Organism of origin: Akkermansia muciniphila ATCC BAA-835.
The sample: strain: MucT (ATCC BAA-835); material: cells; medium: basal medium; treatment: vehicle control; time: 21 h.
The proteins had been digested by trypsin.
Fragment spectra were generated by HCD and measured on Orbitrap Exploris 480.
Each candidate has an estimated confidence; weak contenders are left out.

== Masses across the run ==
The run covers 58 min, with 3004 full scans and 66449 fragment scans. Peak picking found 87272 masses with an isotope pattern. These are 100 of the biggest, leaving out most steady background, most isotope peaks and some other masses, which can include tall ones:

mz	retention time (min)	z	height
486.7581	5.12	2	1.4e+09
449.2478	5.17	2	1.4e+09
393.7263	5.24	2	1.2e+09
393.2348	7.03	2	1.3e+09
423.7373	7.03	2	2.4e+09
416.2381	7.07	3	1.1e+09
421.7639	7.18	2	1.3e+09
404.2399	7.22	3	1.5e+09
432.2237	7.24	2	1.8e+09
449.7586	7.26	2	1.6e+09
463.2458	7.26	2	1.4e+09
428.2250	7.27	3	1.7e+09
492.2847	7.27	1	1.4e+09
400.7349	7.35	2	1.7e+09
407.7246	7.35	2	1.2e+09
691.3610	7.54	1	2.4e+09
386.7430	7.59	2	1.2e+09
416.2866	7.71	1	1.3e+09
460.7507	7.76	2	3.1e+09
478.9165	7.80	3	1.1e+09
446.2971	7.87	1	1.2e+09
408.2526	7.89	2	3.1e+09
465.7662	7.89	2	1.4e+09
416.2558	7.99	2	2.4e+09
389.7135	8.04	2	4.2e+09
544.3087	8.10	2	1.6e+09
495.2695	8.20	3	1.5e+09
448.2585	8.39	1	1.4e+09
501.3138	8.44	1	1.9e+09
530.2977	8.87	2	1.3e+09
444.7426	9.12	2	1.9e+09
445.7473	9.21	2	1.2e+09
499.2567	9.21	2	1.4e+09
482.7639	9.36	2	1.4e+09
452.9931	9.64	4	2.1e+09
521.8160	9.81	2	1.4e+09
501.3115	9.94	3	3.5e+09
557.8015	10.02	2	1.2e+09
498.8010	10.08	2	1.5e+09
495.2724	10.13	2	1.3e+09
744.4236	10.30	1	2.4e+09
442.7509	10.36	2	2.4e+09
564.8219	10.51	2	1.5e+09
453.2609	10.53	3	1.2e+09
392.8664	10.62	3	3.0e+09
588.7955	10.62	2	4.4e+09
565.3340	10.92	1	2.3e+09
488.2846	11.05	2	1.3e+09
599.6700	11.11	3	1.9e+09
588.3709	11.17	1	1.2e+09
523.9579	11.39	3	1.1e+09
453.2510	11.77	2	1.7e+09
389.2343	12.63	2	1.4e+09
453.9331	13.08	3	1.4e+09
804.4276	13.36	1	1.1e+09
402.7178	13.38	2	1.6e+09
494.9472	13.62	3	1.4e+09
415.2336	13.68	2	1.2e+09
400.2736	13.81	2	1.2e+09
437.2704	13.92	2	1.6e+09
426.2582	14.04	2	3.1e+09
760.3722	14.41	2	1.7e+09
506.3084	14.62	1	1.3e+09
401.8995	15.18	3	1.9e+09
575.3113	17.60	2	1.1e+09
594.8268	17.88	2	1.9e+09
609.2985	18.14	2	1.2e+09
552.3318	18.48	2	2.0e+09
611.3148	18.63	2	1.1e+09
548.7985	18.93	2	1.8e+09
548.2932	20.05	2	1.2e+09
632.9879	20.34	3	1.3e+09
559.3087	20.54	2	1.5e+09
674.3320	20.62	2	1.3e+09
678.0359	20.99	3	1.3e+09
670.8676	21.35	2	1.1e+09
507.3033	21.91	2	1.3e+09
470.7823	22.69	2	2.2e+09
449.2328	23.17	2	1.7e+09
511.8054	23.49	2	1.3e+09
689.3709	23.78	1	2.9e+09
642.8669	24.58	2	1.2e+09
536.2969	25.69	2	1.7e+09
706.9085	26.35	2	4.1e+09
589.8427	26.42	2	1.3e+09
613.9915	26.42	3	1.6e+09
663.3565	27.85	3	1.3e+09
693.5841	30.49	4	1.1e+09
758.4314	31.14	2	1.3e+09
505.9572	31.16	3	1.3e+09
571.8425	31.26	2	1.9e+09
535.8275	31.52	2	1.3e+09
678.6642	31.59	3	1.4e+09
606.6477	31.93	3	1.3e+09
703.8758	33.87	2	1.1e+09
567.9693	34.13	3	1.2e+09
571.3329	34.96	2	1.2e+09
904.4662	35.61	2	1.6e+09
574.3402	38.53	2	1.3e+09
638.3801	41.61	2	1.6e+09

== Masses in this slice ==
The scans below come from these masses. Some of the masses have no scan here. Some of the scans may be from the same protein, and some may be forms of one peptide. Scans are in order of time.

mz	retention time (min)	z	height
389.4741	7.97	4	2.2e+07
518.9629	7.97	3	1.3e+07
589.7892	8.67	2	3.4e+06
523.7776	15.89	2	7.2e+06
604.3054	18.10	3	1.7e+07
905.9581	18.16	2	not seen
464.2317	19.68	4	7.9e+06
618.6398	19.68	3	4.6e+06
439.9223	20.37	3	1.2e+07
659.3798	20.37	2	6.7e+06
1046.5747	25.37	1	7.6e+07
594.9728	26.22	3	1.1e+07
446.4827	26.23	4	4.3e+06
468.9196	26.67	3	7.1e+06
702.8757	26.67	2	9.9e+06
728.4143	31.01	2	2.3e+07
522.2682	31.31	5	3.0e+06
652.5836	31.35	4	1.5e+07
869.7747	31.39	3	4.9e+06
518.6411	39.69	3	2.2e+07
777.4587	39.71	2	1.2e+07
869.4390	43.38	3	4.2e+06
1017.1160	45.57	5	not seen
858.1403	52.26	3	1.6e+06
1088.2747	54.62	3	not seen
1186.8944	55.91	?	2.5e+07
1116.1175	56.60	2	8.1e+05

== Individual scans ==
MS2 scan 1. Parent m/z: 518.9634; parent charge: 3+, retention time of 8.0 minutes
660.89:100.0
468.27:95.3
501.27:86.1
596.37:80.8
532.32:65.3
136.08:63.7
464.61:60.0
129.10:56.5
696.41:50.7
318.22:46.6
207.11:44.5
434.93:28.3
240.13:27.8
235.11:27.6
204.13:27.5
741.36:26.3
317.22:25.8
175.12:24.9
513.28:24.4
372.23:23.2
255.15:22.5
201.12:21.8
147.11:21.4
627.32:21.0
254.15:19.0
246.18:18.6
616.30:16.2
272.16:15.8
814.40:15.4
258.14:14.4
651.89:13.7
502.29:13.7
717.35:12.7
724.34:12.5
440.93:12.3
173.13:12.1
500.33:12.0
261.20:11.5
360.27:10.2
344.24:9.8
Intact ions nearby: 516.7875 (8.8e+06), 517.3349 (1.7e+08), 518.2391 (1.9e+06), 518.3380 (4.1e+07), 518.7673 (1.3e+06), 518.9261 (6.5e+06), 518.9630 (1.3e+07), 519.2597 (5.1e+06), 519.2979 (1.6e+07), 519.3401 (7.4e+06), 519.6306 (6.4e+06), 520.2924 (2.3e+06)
Interpretation: YAEKKPAPRPLER (very strong, 99%)
From: Thioredoxin domain (Amuc_1967, B2UNR4)
Marked peaks: y1 175.12; y8^2 468.27; y9^2 532.32; y10^2 596.37; y11^2 660.89; y11^3 440.93; y12^2 696.41; y12^3 464.61; b2 235.11; y11-18^2 651.89; a2 207.11; precursor-17^3 513.28; internal EK-18 240.13; internal EK 258.14; immonium Y 136.08

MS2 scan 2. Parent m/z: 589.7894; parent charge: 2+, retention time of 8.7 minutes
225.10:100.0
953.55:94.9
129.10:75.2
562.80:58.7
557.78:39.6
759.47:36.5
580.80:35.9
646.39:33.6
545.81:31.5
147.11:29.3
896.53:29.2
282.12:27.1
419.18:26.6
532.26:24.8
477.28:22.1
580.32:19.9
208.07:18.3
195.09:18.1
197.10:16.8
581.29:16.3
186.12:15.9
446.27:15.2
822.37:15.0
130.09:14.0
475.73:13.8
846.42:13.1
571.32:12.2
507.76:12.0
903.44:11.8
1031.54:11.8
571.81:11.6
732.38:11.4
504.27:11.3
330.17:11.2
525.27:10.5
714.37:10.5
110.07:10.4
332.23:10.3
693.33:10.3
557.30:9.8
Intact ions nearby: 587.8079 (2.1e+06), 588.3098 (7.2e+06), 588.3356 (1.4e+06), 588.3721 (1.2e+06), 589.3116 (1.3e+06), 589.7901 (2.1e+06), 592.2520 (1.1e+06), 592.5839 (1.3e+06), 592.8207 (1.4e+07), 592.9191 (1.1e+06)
Interpretation: EVKEAAESMGK (strong, 90%)
From: Integrase family protein (Amuc_1378, B2UKS9)
Marked peaks: y1 147.11; y7 693.33; y8 822.37; y9^2 475.73; y10^2 525.27; b5 557.30; y1-18 129.10; y1-17 130.09; y2-18 186.12; y10-18 1031.54

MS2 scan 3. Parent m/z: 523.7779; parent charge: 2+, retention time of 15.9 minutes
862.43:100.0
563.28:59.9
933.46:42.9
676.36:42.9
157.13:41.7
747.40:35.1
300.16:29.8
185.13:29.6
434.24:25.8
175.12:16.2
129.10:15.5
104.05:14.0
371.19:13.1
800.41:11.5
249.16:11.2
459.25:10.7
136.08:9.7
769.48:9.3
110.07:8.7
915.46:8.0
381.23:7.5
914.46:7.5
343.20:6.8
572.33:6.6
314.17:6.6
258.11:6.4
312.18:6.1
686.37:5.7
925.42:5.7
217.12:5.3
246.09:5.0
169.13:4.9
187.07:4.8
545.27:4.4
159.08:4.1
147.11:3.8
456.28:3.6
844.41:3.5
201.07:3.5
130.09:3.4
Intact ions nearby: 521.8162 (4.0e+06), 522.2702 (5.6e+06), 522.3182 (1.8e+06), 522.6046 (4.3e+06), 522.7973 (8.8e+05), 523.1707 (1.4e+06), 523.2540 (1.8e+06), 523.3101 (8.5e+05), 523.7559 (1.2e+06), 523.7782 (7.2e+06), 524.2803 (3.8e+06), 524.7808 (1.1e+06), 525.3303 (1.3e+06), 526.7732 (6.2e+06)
Interpretation: LADALESTAR (very strong, 99%)
From: Integrase family protein (Amuc_1378, B2UKS9)
Marked peaks: y1 175.12; y4 434.24; y5 563.28; y6 676.36; y7 747.40; y8 862.43; y9 933.46; b2 185.13; b3 300.16; b4 371.19; y5-18 545.27; y8-18 844.41; y9-18 915.46; a2 157.13; a4 343.20; internal AD-28 159.08; internal AD 187.07; internal ADA 258.11; internal ALE 314.17

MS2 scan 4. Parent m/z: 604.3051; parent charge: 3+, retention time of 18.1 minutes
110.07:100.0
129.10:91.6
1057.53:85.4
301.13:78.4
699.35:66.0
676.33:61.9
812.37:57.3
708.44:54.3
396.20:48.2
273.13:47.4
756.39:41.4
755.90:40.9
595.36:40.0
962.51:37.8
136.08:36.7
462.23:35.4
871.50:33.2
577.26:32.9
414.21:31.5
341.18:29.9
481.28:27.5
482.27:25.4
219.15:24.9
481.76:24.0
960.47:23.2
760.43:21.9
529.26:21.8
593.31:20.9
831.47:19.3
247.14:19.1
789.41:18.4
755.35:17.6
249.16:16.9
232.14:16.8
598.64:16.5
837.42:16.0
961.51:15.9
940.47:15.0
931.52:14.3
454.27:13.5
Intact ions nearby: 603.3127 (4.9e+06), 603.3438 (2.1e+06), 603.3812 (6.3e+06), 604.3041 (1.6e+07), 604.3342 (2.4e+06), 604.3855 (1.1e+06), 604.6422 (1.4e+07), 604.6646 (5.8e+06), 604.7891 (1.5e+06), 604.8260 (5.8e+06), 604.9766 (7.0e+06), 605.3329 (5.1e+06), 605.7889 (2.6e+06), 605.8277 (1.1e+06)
Interpretation: HYLPDKPGNIVDTEGR (strong, 90%)
From: tRNA-specific 2-thiouridylase MnmA (mnmA, B2UPK4)
Marked peaks: y2 232.14; y4 462.23; y5 577.26; y6 676.33; y7 789.41; y9 960.47; y10 1057.53; y10^2 529.26; y11^2 593.31; y13^2 699.35; y14^2 755.90; y15^2 837.42; b2 301.13; b3 414.21; b3-18 396.20; a2 273.13; internal PDK 341.18; internal LPDK 454.27; internal PGNIV 481.28; immonium H 110.07; immonium Y 136.08; y14^2+i 756.39
Likely interfering peptide: LRPDLIYKGPMNHEK, 3+, precursor 604.33. Ions: b4 482.27; b5 595.36; b6 708.44; y6 755.35; y7 812.37; b7 871.50; y8 940.47

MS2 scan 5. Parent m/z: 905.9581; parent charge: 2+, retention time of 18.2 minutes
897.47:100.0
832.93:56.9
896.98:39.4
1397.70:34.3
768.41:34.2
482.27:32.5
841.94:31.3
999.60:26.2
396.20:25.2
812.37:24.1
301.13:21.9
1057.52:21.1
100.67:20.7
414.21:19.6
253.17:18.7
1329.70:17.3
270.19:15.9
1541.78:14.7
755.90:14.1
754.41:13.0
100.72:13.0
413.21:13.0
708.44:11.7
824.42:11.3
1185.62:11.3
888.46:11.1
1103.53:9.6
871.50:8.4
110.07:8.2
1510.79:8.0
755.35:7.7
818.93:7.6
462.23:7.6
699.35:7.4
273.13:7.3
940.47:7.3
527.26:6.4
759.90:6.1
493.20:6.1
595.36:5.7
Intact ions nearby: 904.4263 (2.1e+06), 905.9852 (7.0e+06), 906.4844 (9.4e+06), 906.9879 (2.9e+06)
The same neutral mass as scan 4, at another charge and at about the same time. Shared peaks include scan 4's b2, b3, y4, y10, y13^2 and y14^2.
Interpretation: HYLPDKPGNIVDTEGR (strong, 90%)
From: tRNA-specific 2-thiouridylase MnmA (mnmA, B2UPK4)
Marked peaks: y4 462.23; y10 1057.52; y11 1185.62; y13 1397.70; y13^2 699.35; y14 1510.79; y14^2 755.90; b2 301.13; b3 414.21; b3-18 396.20; a2 273.13; immonium H 110.07
Likely interfering peptide: LRPDLIYKGPMNHEK, 2+, precursor 905.99. Ions: b2 270.19; y3 413.21; b4 482.27; y4 527.26; b5 595.36; b6 708.44; y6 755.35; y7 812.37; b7 871.50; y8 940.47; b8 999.60; y9 1103.53; y11 1329.70; y13 1541.78

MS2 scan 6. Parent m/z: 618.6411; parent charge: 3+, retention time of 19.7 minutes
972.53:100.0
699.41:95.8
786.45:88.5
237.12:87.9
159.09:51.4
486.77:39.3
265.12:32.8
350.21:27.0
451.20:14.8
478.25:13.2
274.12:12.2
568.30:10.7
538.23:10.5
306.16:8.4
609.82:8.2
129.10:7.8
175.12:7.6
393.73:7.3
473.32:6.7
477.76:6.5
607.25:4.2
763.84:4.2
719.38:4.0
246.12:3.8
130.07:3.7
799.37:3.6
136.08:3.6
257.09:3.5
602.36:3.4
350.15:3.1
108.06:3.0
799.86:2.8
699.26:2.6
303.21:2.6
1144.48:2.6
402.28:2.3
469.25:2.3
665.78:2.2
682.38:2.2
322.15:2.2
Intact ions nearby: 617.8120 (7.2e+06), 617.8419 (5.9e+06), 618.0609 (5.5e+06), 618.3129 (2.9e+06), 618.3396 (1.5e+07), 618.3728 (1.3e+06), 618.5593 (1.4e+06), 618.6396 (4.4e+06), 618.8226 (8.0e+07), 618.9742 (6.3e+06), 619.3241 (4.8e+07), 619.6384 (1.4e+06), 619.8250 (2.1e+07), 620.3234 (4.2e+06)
Interpretation: KKAPVWMDYKGEDMR (strong, 90%)
From: Thioredoxin domain (Amuc_1967, B2UNR4)
Marked peaks: y1 175.12; y2 306.16; y5 607.25; y9 1144.48; y10^2 665.78; y12^2 763.84; y13^2 799.37; b2^2 129.10; immonium Y 136.08; immonium W 159.09
Likely interfering peptide: TYWSPEAVKR, 2+, precursor 618.82. Ions: b2 265.12; y2 303.21; y3 402.28; b3 451.20; y4 473.32; b4 538.23; y5 602.36; y6 699.41; y7 786.45; y8 972.53

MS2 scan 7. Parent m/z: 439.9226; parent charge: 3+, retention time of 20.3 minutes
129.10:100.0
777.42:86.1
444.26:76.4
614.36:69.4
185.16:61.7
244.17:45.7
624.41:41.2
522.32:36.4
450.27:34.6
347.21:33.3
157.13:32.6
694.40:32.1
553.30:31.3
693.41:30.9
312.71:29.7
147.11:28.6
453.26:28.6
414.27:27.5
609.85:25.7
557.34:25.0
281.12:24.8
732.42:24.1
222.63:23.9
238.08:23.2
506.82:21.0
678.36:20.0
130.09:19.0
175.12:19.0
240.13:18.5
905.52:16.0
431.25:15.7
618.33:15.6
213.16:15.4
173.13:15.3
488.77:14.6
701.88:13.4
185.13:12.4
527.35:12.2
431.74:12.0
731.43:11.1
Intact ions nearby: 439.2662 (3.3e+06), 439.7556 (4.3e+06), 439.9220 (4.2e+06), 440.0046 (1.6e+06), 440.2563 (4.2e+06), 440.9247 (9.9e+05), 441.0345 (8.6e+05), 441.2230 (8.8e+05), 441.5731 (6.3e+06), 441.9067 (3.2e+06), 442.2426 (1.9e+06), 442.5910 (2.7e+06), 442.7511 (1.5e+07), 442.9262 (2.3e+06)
Interpretation: VLAEKYGLPTAR (very strong, 99%)
From: tRNA-specific 2-thiouridylase MnmA (mnmA, B2UPK4)
Marked peaks: y1 175.12; y4 444.26; y4^2 222.63; y5 557.34; y6 614.36; y7 777.42; y8 905.52; y8^2 453.26; y10^2 553.30; y11^2 609.85; b2 213.16; a2 185.16

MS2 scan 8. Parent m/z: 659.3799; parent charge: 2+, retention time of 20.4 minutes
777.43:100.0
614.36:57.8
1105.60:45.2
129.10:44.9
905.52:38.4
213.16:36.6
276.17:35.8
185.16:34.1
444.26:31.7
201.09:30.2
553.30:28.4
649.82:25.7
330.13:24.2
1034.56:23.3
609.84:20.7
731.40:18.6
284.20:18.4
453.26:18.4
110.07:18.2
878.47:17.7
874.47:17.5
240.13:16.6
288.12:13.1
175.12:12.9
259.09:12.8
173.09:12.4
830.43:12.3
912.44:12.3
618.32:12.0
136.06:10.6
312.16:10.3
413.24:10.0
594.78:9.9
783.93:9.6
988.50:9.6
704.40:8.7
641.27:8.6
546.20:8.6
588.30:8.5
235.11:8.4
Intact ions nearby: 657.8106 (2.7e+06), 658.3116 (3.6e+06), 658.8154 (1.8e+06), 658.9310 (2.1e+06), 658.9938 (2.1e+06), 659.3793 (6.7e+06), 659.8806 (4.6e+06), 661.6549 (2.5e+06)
Same neutral mass as scan 7, in a different charge state and at about the same time. Shared peaks include that scan's y1, y4, y6, y7, y8, y8^2, y10^2 and y11^2.
Interpretation: VLAEKYGLPTAR (very strong, 99%)
From: tRNA-specific 2-thiouridylase MnmA (mnmA, B2UPK4)
Marked peaks: y1 175.12; y4 444.26; y6 614.36; y7 777.43; y8 905.52; y8^2 453.26; y9 1034.56; y10 1105.60; y10^2 553.30; y11^2 609.84; b2 213.16; b3 284.20; b4 413.24; b6 704.40; a2 185.16; internal TA 173.09; internal AE 201.09

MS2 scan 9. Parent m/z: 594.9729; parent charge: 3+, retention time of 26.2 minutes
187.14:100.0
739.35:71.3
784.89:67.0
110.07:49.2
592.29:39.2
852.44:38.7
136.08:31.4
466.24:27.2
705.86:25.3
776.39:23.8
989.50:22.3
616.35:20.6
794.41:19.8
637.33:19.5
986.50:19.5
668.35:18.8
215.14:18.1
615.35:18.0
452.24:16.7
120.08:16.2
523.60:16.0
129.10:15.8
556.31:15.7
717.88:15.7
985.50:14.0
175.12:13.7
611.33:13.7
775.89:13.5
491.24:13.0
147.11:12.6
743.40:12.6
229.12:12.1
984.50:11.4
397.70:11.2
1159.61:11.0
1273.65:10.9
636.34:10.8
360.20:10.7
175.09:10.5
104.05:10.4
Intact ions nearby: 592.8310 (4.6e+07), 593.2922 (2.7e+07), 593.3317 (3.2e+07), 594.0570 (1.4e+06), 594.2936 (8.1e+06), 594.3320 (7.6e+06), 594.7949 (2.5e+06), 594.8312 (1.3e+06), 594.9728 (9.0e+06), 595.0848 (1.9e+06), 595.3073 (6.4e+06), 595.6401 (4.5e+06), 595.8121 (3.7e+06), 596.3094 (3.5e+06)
Interpretation: TLGTHNGLHLFTMGQR (very strong, 99%)
From: tRNA-specific 2-thiouridylase MnmA (mnmA, B2UPK4)
Marked peaks: y1 175.12; y3 360.20; y4 491.24; y5 592.29; y6 739.35; y7 852.44; y8 989.50; y10 1159.61; y11 1273.65; y11^2 637.33; y12^2 705.86; y14^2 784.89; y14^3 523.60; b2 215.14; b8 794.41; b9^2 466.24; y14-18^2 775.89; y14-17^2 776.39; a2 187.14; immonium M 104.05; immonium H 110.07; immonium F 120.08

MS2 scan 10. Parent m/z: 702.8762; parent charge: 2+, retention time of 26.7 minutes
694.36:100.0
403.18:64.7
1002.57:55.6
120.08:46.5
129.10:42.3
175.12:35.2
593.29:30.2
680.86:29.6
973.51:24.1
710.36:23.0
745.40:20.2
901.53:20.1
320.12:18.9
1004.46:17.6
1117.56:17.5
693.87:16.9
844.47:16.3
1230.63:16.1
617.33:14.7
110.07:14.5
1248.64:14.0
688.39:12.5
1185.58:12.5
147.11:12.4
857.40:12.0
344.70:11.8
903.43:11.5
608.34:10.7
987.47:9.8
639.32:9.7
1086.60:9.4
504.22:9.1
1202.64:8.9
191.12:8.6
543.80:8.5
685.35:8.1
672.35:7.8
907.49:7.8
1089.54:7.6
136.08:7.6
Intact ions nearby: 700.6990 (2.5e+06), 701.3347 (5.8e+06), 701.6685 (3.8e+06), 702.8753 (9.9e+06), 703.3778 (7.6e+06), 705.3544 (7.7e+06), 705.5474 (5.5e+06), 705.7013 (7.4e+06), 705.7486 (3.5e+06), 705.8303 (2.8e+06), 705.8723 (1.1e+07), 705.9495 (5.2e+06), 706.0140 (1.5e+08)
Interpretation: RMDTPQGAFILR (very strong, 99%)
From: tRNA-specific 2-thiouridylase MnmA (mnmA, B2UPK4)
Marked peaks: y1 175.12; y8 901.53; y9 1002.57; y11 1248.64; b3 403.18; b4 504.22; b8 857.40; b9 1004.46; b11 1230.63; a11 1202.64; precursor-18^2 693.87; precursor-17^2 694.36; immonium F 120.08

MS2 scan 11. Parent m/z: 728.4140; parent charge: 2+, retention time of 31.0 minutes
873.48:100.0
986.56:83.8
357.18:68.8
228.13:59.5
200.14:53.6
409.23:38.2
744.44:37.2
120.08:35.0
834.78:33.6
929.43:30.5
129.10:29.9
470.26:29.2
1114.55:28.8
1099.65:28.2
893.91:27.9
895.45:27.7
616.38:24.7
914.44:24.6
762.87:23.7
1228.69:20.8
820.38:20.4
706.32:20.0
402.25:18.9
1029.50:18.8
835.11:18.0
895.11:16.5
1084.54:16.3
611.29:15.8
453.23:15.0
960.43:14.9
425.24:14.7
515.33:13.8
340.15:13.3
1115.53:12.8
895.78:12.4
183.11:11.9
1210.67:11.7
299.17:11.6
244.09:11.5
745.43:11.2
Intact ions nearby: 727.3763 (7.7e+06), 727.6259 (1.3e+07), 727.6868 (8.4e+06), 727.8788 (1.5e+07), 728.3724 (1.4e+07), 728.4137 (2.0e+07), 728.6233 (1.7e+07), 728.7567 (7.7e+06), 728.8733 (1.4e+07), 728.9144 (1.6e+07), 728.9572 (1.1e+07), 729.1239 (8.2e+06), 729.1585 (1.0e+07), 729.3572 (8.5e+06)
Interpretation: LNELIEQTIRVQ (very strong, 99%)
From: Thioredoxin domain (Amuc_1967, B2UNR4)
Marked peaks: y3 402.25; y4 515.33; y5 616.38; y6 744.44; y7 873.48; y8 986.56; y9 1099.65; y10 1228.69; b2 228.13; b3 357.18; b4 470.26; b10 1210.67; b3-17 340.15; b4-17 453.23; a2 200.14; internal NE 244.09

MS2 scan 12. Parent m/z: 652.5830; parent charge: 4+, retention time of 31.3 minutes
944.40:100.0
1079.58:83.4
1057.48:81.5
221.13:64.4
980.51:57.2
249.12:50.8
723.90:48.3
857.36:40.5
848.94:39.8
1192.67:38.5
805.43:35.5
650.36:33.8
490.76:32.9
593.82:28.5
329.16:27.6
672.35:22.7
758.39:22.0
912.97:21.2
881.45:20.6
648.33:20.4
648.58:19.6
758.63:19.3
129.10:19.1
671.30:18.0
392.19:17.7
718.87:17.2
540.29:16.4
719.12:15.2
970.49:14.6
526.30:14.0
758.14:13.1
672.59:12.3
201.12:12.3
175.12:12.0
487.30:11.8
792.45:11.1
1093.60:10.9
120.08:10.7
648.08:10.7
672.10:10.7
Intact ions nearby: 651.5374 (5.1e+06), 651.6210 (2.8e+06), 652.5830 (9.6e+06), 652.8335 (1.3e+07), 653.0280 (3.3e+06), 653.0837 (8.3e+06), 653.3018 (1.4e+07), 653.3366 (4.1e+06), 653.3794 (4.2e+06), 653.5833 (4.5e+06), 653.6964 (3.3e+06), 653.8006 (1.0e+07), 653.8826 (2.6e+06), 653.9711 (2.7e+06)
Interpretation: GRDPNKDQSYFLSLMRPDQIAR (strong, 90%)
From: tRNA-specific 2-thiouridylase MnmA (mnmA, B2UPK4)
Marked peaks: y1 175.12; y4 487.30; y10^2 593.82; y11^2 650.36; y12^2 723.90; y13^2 805.43; y14^2 848.94; y15^2 912.97; y16^2 970.49; b3 329.16; b7^2 392.19; precursor-18^4 648.08; precursor-17^4 648.33; immonium F 120.08; precursor-17^4+i 648.58
Likely interfering peptide: TFLSGEAMYMR, 2+, precursor 653.30. Ions: b2 249.12; y5 671.30; y7 857.36; y8 944.40; y9 1057.48

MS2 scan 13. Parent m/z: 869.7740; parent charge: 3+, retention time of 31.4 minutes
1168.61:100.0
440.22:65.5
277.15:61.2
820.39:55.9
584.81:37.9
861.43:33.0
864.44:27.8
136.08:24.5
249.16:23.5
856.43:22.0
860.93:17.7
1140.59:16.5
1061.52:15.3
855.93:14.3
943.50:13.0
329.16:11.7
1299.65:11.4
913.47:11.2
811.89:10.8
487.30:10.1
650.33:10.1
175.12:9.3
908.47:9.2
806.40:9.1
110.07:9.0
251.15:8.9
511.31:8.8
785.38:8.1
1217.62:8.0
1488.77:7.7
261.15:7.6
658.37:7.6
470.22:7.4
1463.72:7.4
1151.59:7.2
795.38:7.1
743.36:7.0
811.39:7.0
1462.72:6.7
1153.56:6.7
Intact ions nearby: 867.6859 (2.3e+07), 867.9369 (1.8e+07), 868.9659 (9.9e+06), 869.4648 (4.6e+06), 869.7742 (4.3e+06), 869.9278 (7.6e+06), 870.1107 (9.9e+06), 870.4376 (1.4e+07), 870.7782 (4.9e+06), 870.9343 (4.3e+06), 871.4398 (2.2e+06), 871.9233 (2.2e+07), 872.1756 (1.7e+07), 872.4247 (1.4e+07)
The same neutral mass as scan 12, in a different charge state and at about the same time. Shared peaks include that scan's b3, y1 and y4.
Interpretation: GRDPNKDQSYFLSLMRPDQIAR (weak, 60%)
From: tRNA-specific 2-thiouridylase MnmA (mnmA, B2UPK4), if the peptide is right
Marked peaks: y1 175.12; y4 487.30; b3 329.16; b14^2 811.39; y10-18 1168.61; y10-18^2 584.81; b6-18 650.33; immonium Y 136.08; b14^2+i 811.89

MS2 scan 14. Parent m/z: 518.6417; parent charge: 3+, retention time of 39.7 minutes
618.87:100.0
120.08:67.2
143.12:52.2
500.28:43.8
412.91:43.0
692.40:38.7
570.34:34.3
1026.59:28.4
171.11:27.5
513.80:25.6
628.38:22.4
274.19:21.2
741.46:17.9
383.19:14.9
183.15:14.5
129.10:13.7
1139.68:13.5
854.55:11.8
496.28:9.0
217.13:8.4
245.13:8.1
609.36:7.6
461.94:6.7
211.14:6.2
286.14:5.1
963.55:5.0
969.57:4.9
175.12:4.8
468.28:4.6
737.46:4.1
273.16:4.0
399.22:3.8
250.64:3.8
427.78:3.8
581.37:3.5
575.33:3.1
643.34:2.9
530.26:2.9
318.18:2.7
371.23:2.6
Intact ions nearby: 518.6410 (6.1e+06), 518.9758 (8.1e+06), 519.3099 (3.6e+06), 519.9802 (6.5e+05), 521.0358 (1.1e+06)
Interpretation: AVFPLGDLLKPEVR (very strong, 99%)
From: tRNA-specific 2-thiouridylase MnmA (mnmA, B2UPK4)
Marked peaks: y1 175.12; y2 274.19; y4 500.28; y4^2 250.64; y5 628.38; y6 741.46; y6^2 371.23; y7 854.55; y7^2 427.78; y8 969.57; y9 1026.59; y9^2 513.80; y10 1139.68; y10^2 570.34; y11^2 618.87; y11^3 412.91; y12^2 692.40; y12^3 461.94; b2 171.11; b3 318.18; a2 143.12; internal PL-28 183.15; internal PL 211.14; internal FP-28 217.13; internal FP 245.13; internal LGD 286.14; internal PLGD 383.19; internal LGDL 399.22; internal LKPE 468.28; internal PLGDL 496.28; internal PLGDLL 609.36; immonium F 120.08

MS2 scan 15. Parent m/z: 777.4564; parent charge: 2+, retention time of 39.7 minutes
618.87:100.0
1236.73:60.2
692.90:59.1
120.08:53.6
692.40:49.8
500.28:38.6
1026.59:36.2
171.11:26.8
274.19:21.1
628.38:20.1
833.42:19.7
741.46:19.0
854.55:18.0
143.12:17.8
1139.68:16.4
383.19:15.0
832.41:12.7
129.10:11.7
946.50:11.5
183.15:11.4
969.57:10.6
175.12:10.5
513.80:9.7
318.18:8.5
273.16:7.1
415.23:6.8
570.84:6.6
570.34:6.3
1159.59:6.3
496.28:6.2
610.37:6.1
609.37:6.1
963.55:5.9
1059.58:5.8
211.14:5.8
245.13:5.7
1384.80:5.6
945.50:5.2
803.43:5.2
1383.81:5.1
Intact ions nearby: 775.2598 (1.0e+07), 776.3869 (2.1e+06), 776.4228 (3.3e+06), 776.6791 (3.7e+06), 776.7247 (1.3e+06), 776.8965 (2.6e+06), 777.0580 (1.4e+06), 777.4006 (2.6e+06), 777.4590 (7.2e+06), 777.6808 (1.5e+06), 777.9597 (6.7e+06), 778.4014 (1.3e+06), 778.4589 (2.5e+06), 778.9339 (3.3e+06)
The same neutral mass as scan 14, in a different charge state and at about the same time. Shared peaks include scan 14's y7, y8, y9, y9^2, y10, y10^2, y11^2 and y12^2.
Interpretation: AVFPLGDLLKPEVR (very strong, 99%)
From: tRNA-specific 2-thiouridylase MnmA (mnmA, B2UPK4)
Marked peaks: y1 175.12; y2 274.19; y4 500.28; y5 628.38; y6 741.46; y7 854.55; y8 969.57; y9 1026.59; y9^2 513.80; y10 1139.68; y10^2 570.34; y11 1236.73; y11^2 618.87; y12 1383.81; y12^2 692.40; b2 171.11; b3 318.18; b4 415.23; y5-18 610.37; a2 143.12; internal PL-28 183.15; internal PL 211.14; internal FP 245.13; internal PLGD 383.19; immonium F 120.08; y10^2+i 570.84; y12^2+i 692.90

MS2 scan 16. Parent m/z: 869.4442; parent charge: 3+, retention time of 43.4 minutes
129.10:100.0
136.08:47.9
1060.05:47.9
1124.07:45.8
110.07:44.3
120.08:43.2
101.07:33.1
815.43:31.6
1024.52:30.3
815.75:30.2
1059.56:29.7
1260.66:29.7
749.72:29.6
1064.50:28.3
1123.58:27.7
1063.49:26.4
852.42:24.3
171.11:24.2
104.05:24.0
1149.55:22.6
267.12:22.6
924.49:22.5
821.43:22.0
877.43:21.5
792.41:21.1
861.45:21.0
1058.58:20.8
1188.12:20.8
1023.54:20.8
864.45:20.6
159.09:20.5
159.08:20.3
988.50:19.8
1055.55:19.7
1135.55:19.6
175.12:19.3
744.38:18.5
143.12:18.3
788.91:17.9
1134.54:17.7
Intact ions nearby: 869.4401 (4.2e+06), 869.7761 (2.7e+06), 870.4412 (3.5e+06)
Interpretation: no confident match

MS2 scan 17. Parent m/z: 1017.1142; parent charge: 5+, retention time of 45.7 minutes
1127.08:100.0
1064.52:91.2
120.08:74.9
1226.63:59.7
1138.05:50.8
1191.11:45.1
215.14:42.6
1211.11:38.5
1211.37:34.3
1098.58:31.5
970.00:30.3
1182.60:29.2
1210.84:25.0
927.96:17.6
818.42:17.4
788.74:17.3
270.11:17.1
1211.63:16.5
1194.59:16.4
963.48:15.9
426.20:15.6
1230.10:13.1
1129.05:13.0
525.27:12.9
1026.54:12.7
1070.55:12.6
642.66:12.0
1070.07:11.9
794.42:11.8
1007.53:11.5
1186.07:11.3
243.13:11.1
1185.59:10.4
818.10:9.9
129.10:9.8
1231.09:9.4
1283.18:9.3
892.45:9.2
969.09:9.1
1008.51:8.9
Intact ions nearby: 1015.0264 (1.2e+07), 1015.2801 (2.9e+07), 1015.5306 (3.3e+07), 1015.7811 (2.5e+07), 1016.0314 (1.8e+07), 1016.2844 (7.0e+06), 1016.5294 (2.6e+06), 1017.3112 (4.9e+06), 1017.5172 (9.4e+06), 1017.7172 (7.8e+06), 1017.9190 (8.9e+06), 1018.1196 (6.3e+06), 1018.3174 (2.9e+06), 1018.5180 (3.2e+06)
Interpretation: unassigned

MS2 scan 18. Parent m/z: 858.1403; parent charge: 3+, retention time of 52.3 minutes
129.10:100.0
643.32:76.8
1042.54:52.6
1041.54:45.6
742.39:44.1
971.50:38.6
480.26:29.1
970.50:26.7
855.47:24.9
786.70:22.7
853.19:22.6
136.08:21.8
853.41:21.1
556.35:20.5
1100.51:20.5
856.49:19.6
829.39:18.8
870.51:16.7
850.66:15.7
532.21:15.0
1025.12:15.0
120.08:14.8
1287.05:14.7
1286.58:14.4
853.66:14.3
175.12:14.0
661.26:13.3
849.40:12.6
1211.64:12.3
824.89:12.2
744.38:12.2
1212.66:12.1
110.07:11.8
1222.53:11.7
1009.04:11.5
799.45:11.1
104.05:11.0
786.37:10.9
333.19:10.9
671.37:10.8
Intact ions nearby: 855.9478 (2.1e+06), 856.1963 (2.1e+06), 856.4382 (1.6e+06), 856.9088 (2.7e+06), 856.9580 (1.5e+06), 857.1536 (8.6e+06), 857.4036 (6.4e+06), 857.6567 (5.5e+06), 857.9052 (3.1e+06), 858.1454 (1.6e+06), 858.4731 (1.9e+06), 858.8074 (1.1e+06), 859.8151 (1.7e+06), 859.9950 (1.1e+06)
Interpretation: LSNIFSHILYQCGLIAKDPLAAGK (weak, 60%)
From: Integrase family protein (Amuc_1378, B2UKS9), if the peptide is right
Marked peaks: y6 556.35; y7 671.37; y9 870.51; b18^2 1009.04; y1-18 129.10; immonium H 110.07; immonium F 120.08; immonium Y 136.08

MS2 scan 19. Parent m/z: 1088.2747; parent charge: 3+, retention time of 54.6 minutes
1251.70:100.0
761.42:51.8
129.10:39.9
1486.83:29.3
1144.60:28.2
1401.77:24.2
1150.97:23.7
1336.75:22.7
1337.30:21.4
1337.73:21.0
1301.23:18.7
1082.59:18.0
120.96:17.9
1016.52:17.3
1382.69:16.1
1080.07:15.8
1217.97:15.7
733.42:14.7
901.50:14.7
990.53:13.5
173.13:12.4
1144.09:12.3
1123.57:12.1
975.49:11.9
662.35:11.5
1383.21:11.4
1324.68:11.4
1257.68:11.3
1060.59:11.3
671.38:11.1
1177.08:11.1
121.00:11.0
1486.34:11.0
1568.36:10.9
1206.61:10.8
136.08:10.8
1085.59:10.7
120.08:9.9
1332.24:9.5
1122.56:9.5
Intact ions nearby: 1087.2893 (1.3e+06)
Interpretation: KYGLEAVPLTVLYLEGMKLKDMVGGITAPR (strong, 90%)
From: Thioredoxin domain (Amuc_1967, B2UNR4)
Marked peaks: y7 671.38; y9 901.50; y10 1016.52; y11 1144.60; y12 1257.68; y23^2 1251.70; y24^2 1301.23; y25^2 1336.75; y28^2 1486.34; b6 662.35; b7 761.42; b26-17^2 1401.77; a7 733.42; precursor-17^3 1082.59; immonium Y 136.08; y28^2+i 1486.83

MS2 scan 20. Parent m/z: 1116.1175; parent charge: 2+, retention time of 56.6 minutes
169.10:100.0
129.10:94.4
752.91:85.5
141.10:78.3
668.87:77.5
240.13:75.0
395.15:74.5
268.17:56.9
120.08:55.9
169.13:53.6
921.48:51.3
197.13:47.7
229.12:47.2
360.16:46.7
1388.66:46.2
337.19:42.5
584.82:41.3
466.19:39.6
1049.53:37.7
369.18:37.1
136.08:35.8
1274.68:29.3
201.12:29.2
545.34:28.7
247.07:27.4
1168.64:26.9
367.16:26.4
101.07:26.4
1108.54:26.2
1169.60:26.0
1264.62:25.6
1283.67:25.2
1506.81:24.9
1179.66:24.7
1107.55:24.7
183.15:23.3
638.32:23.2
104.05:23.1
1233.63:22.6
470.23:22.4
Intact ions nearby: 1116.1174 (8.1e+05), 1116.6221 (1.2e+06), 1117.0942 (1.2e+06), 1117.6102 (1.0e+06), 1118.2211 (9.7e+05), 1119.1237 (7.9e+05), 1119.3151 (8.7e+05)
Interpretation: no peptide assigned

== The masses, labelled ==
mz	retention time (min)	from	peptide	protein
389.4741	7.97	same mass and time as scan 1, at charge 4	YAEKKPAPRPLER	Thioredoxin domain (B2UNR4)
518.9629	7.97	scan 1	YAEKKPAPRPLER	Thioredoxin domain (B2UNR4)
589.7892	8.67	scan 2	EVKEAAESMGK	Integrase family protein (B2UKS9)
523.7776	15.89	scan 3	LADALESTAR	Integrase family protein (B2UKS9)
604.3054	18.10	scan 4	HYLPDKPGNIVDTEGR	mnmA
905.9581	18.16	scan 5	HYLPDKPGNIVDTEGR	mnmA
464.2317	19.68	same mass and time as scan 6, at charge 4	KKAPVWMDYKGEDMR	Thioredoxin domain (B2UNR4)
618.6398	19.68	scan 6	KKAPVWMDYKGEDMR	Thioredoxin domain (B2UNR4)
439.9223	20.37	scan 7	VLAEKYGLPTAR	mnmA
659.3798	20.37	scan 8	VLAEKYGLPTAR	mnmA
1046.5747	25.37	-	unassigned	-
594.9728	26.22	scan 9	TLGTHNGLHLFTMGQR	mnmA
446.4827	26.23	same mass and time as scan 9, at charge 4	TLGTHNGLHLFTMGQR	mnmA
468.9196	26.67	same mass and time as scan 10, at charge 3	RMDTPQGAFILR	mnmA
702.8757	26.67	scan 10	RMDTPQGAFILR	mnmA
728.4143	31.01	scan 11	LNELIEQTIRVQ	Thioredoxin domain (B2UNR4)
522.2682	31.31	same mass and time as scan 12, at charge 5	GRDPNKDQSYFLSLMRPDQIAR	mnmA
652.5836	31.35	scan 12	GRDPNKDQSYFLSLMRPDQIAR	mnmA
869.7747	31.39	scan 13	GRDPNKDQSYFLSLMRPDQIAR (uncertain)	mnmA, if the peptide is right
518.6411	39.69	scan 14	AVFPLGDLLKPEVR	mnmA
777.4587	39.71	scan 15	AVFPLGDLLKPEVR	mnmA
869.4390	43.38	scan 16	unassigned	-
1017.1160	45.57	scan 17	unassigned	-
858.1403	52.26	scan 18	LSNIFSHILYQCGLIAKDPLAAGK (uncertain)	Integrase family protein (B2UKS9), if the peptide is right
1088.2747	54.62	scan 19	KYGLEAVPLTVLYLEGMKLKDMVGGITAPR	Thioredoxin domain (B2UNR4)
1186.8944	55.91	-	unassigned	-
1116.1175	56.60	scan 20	unassigned	-

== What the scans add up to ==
- Scans 1, 6, 11 and 19: 4 peptides of Thioredoxin domain (Amuc_1967, B2UNR4). These scans cover residues 30-42, 58-72 and 128-169 of its 169 residues.
- Scans 2 and 3: 2 peptides of Integrase family protein (Amuc_1378, B2UKS9). These scans cover residues 44-54 and 71-80 of its 416 residues. Scan 18 may belong here too.
- Scans 4, 5, 7, 8, 9, 10, 12, 14 and 15: 6 peptides of tRNA-specific 2-thiouridylase MnmA (mnmA, B2UPK4). These scans cover residues 128-187 and 208-239 of its 357 residues. Scan 13 may belong here too.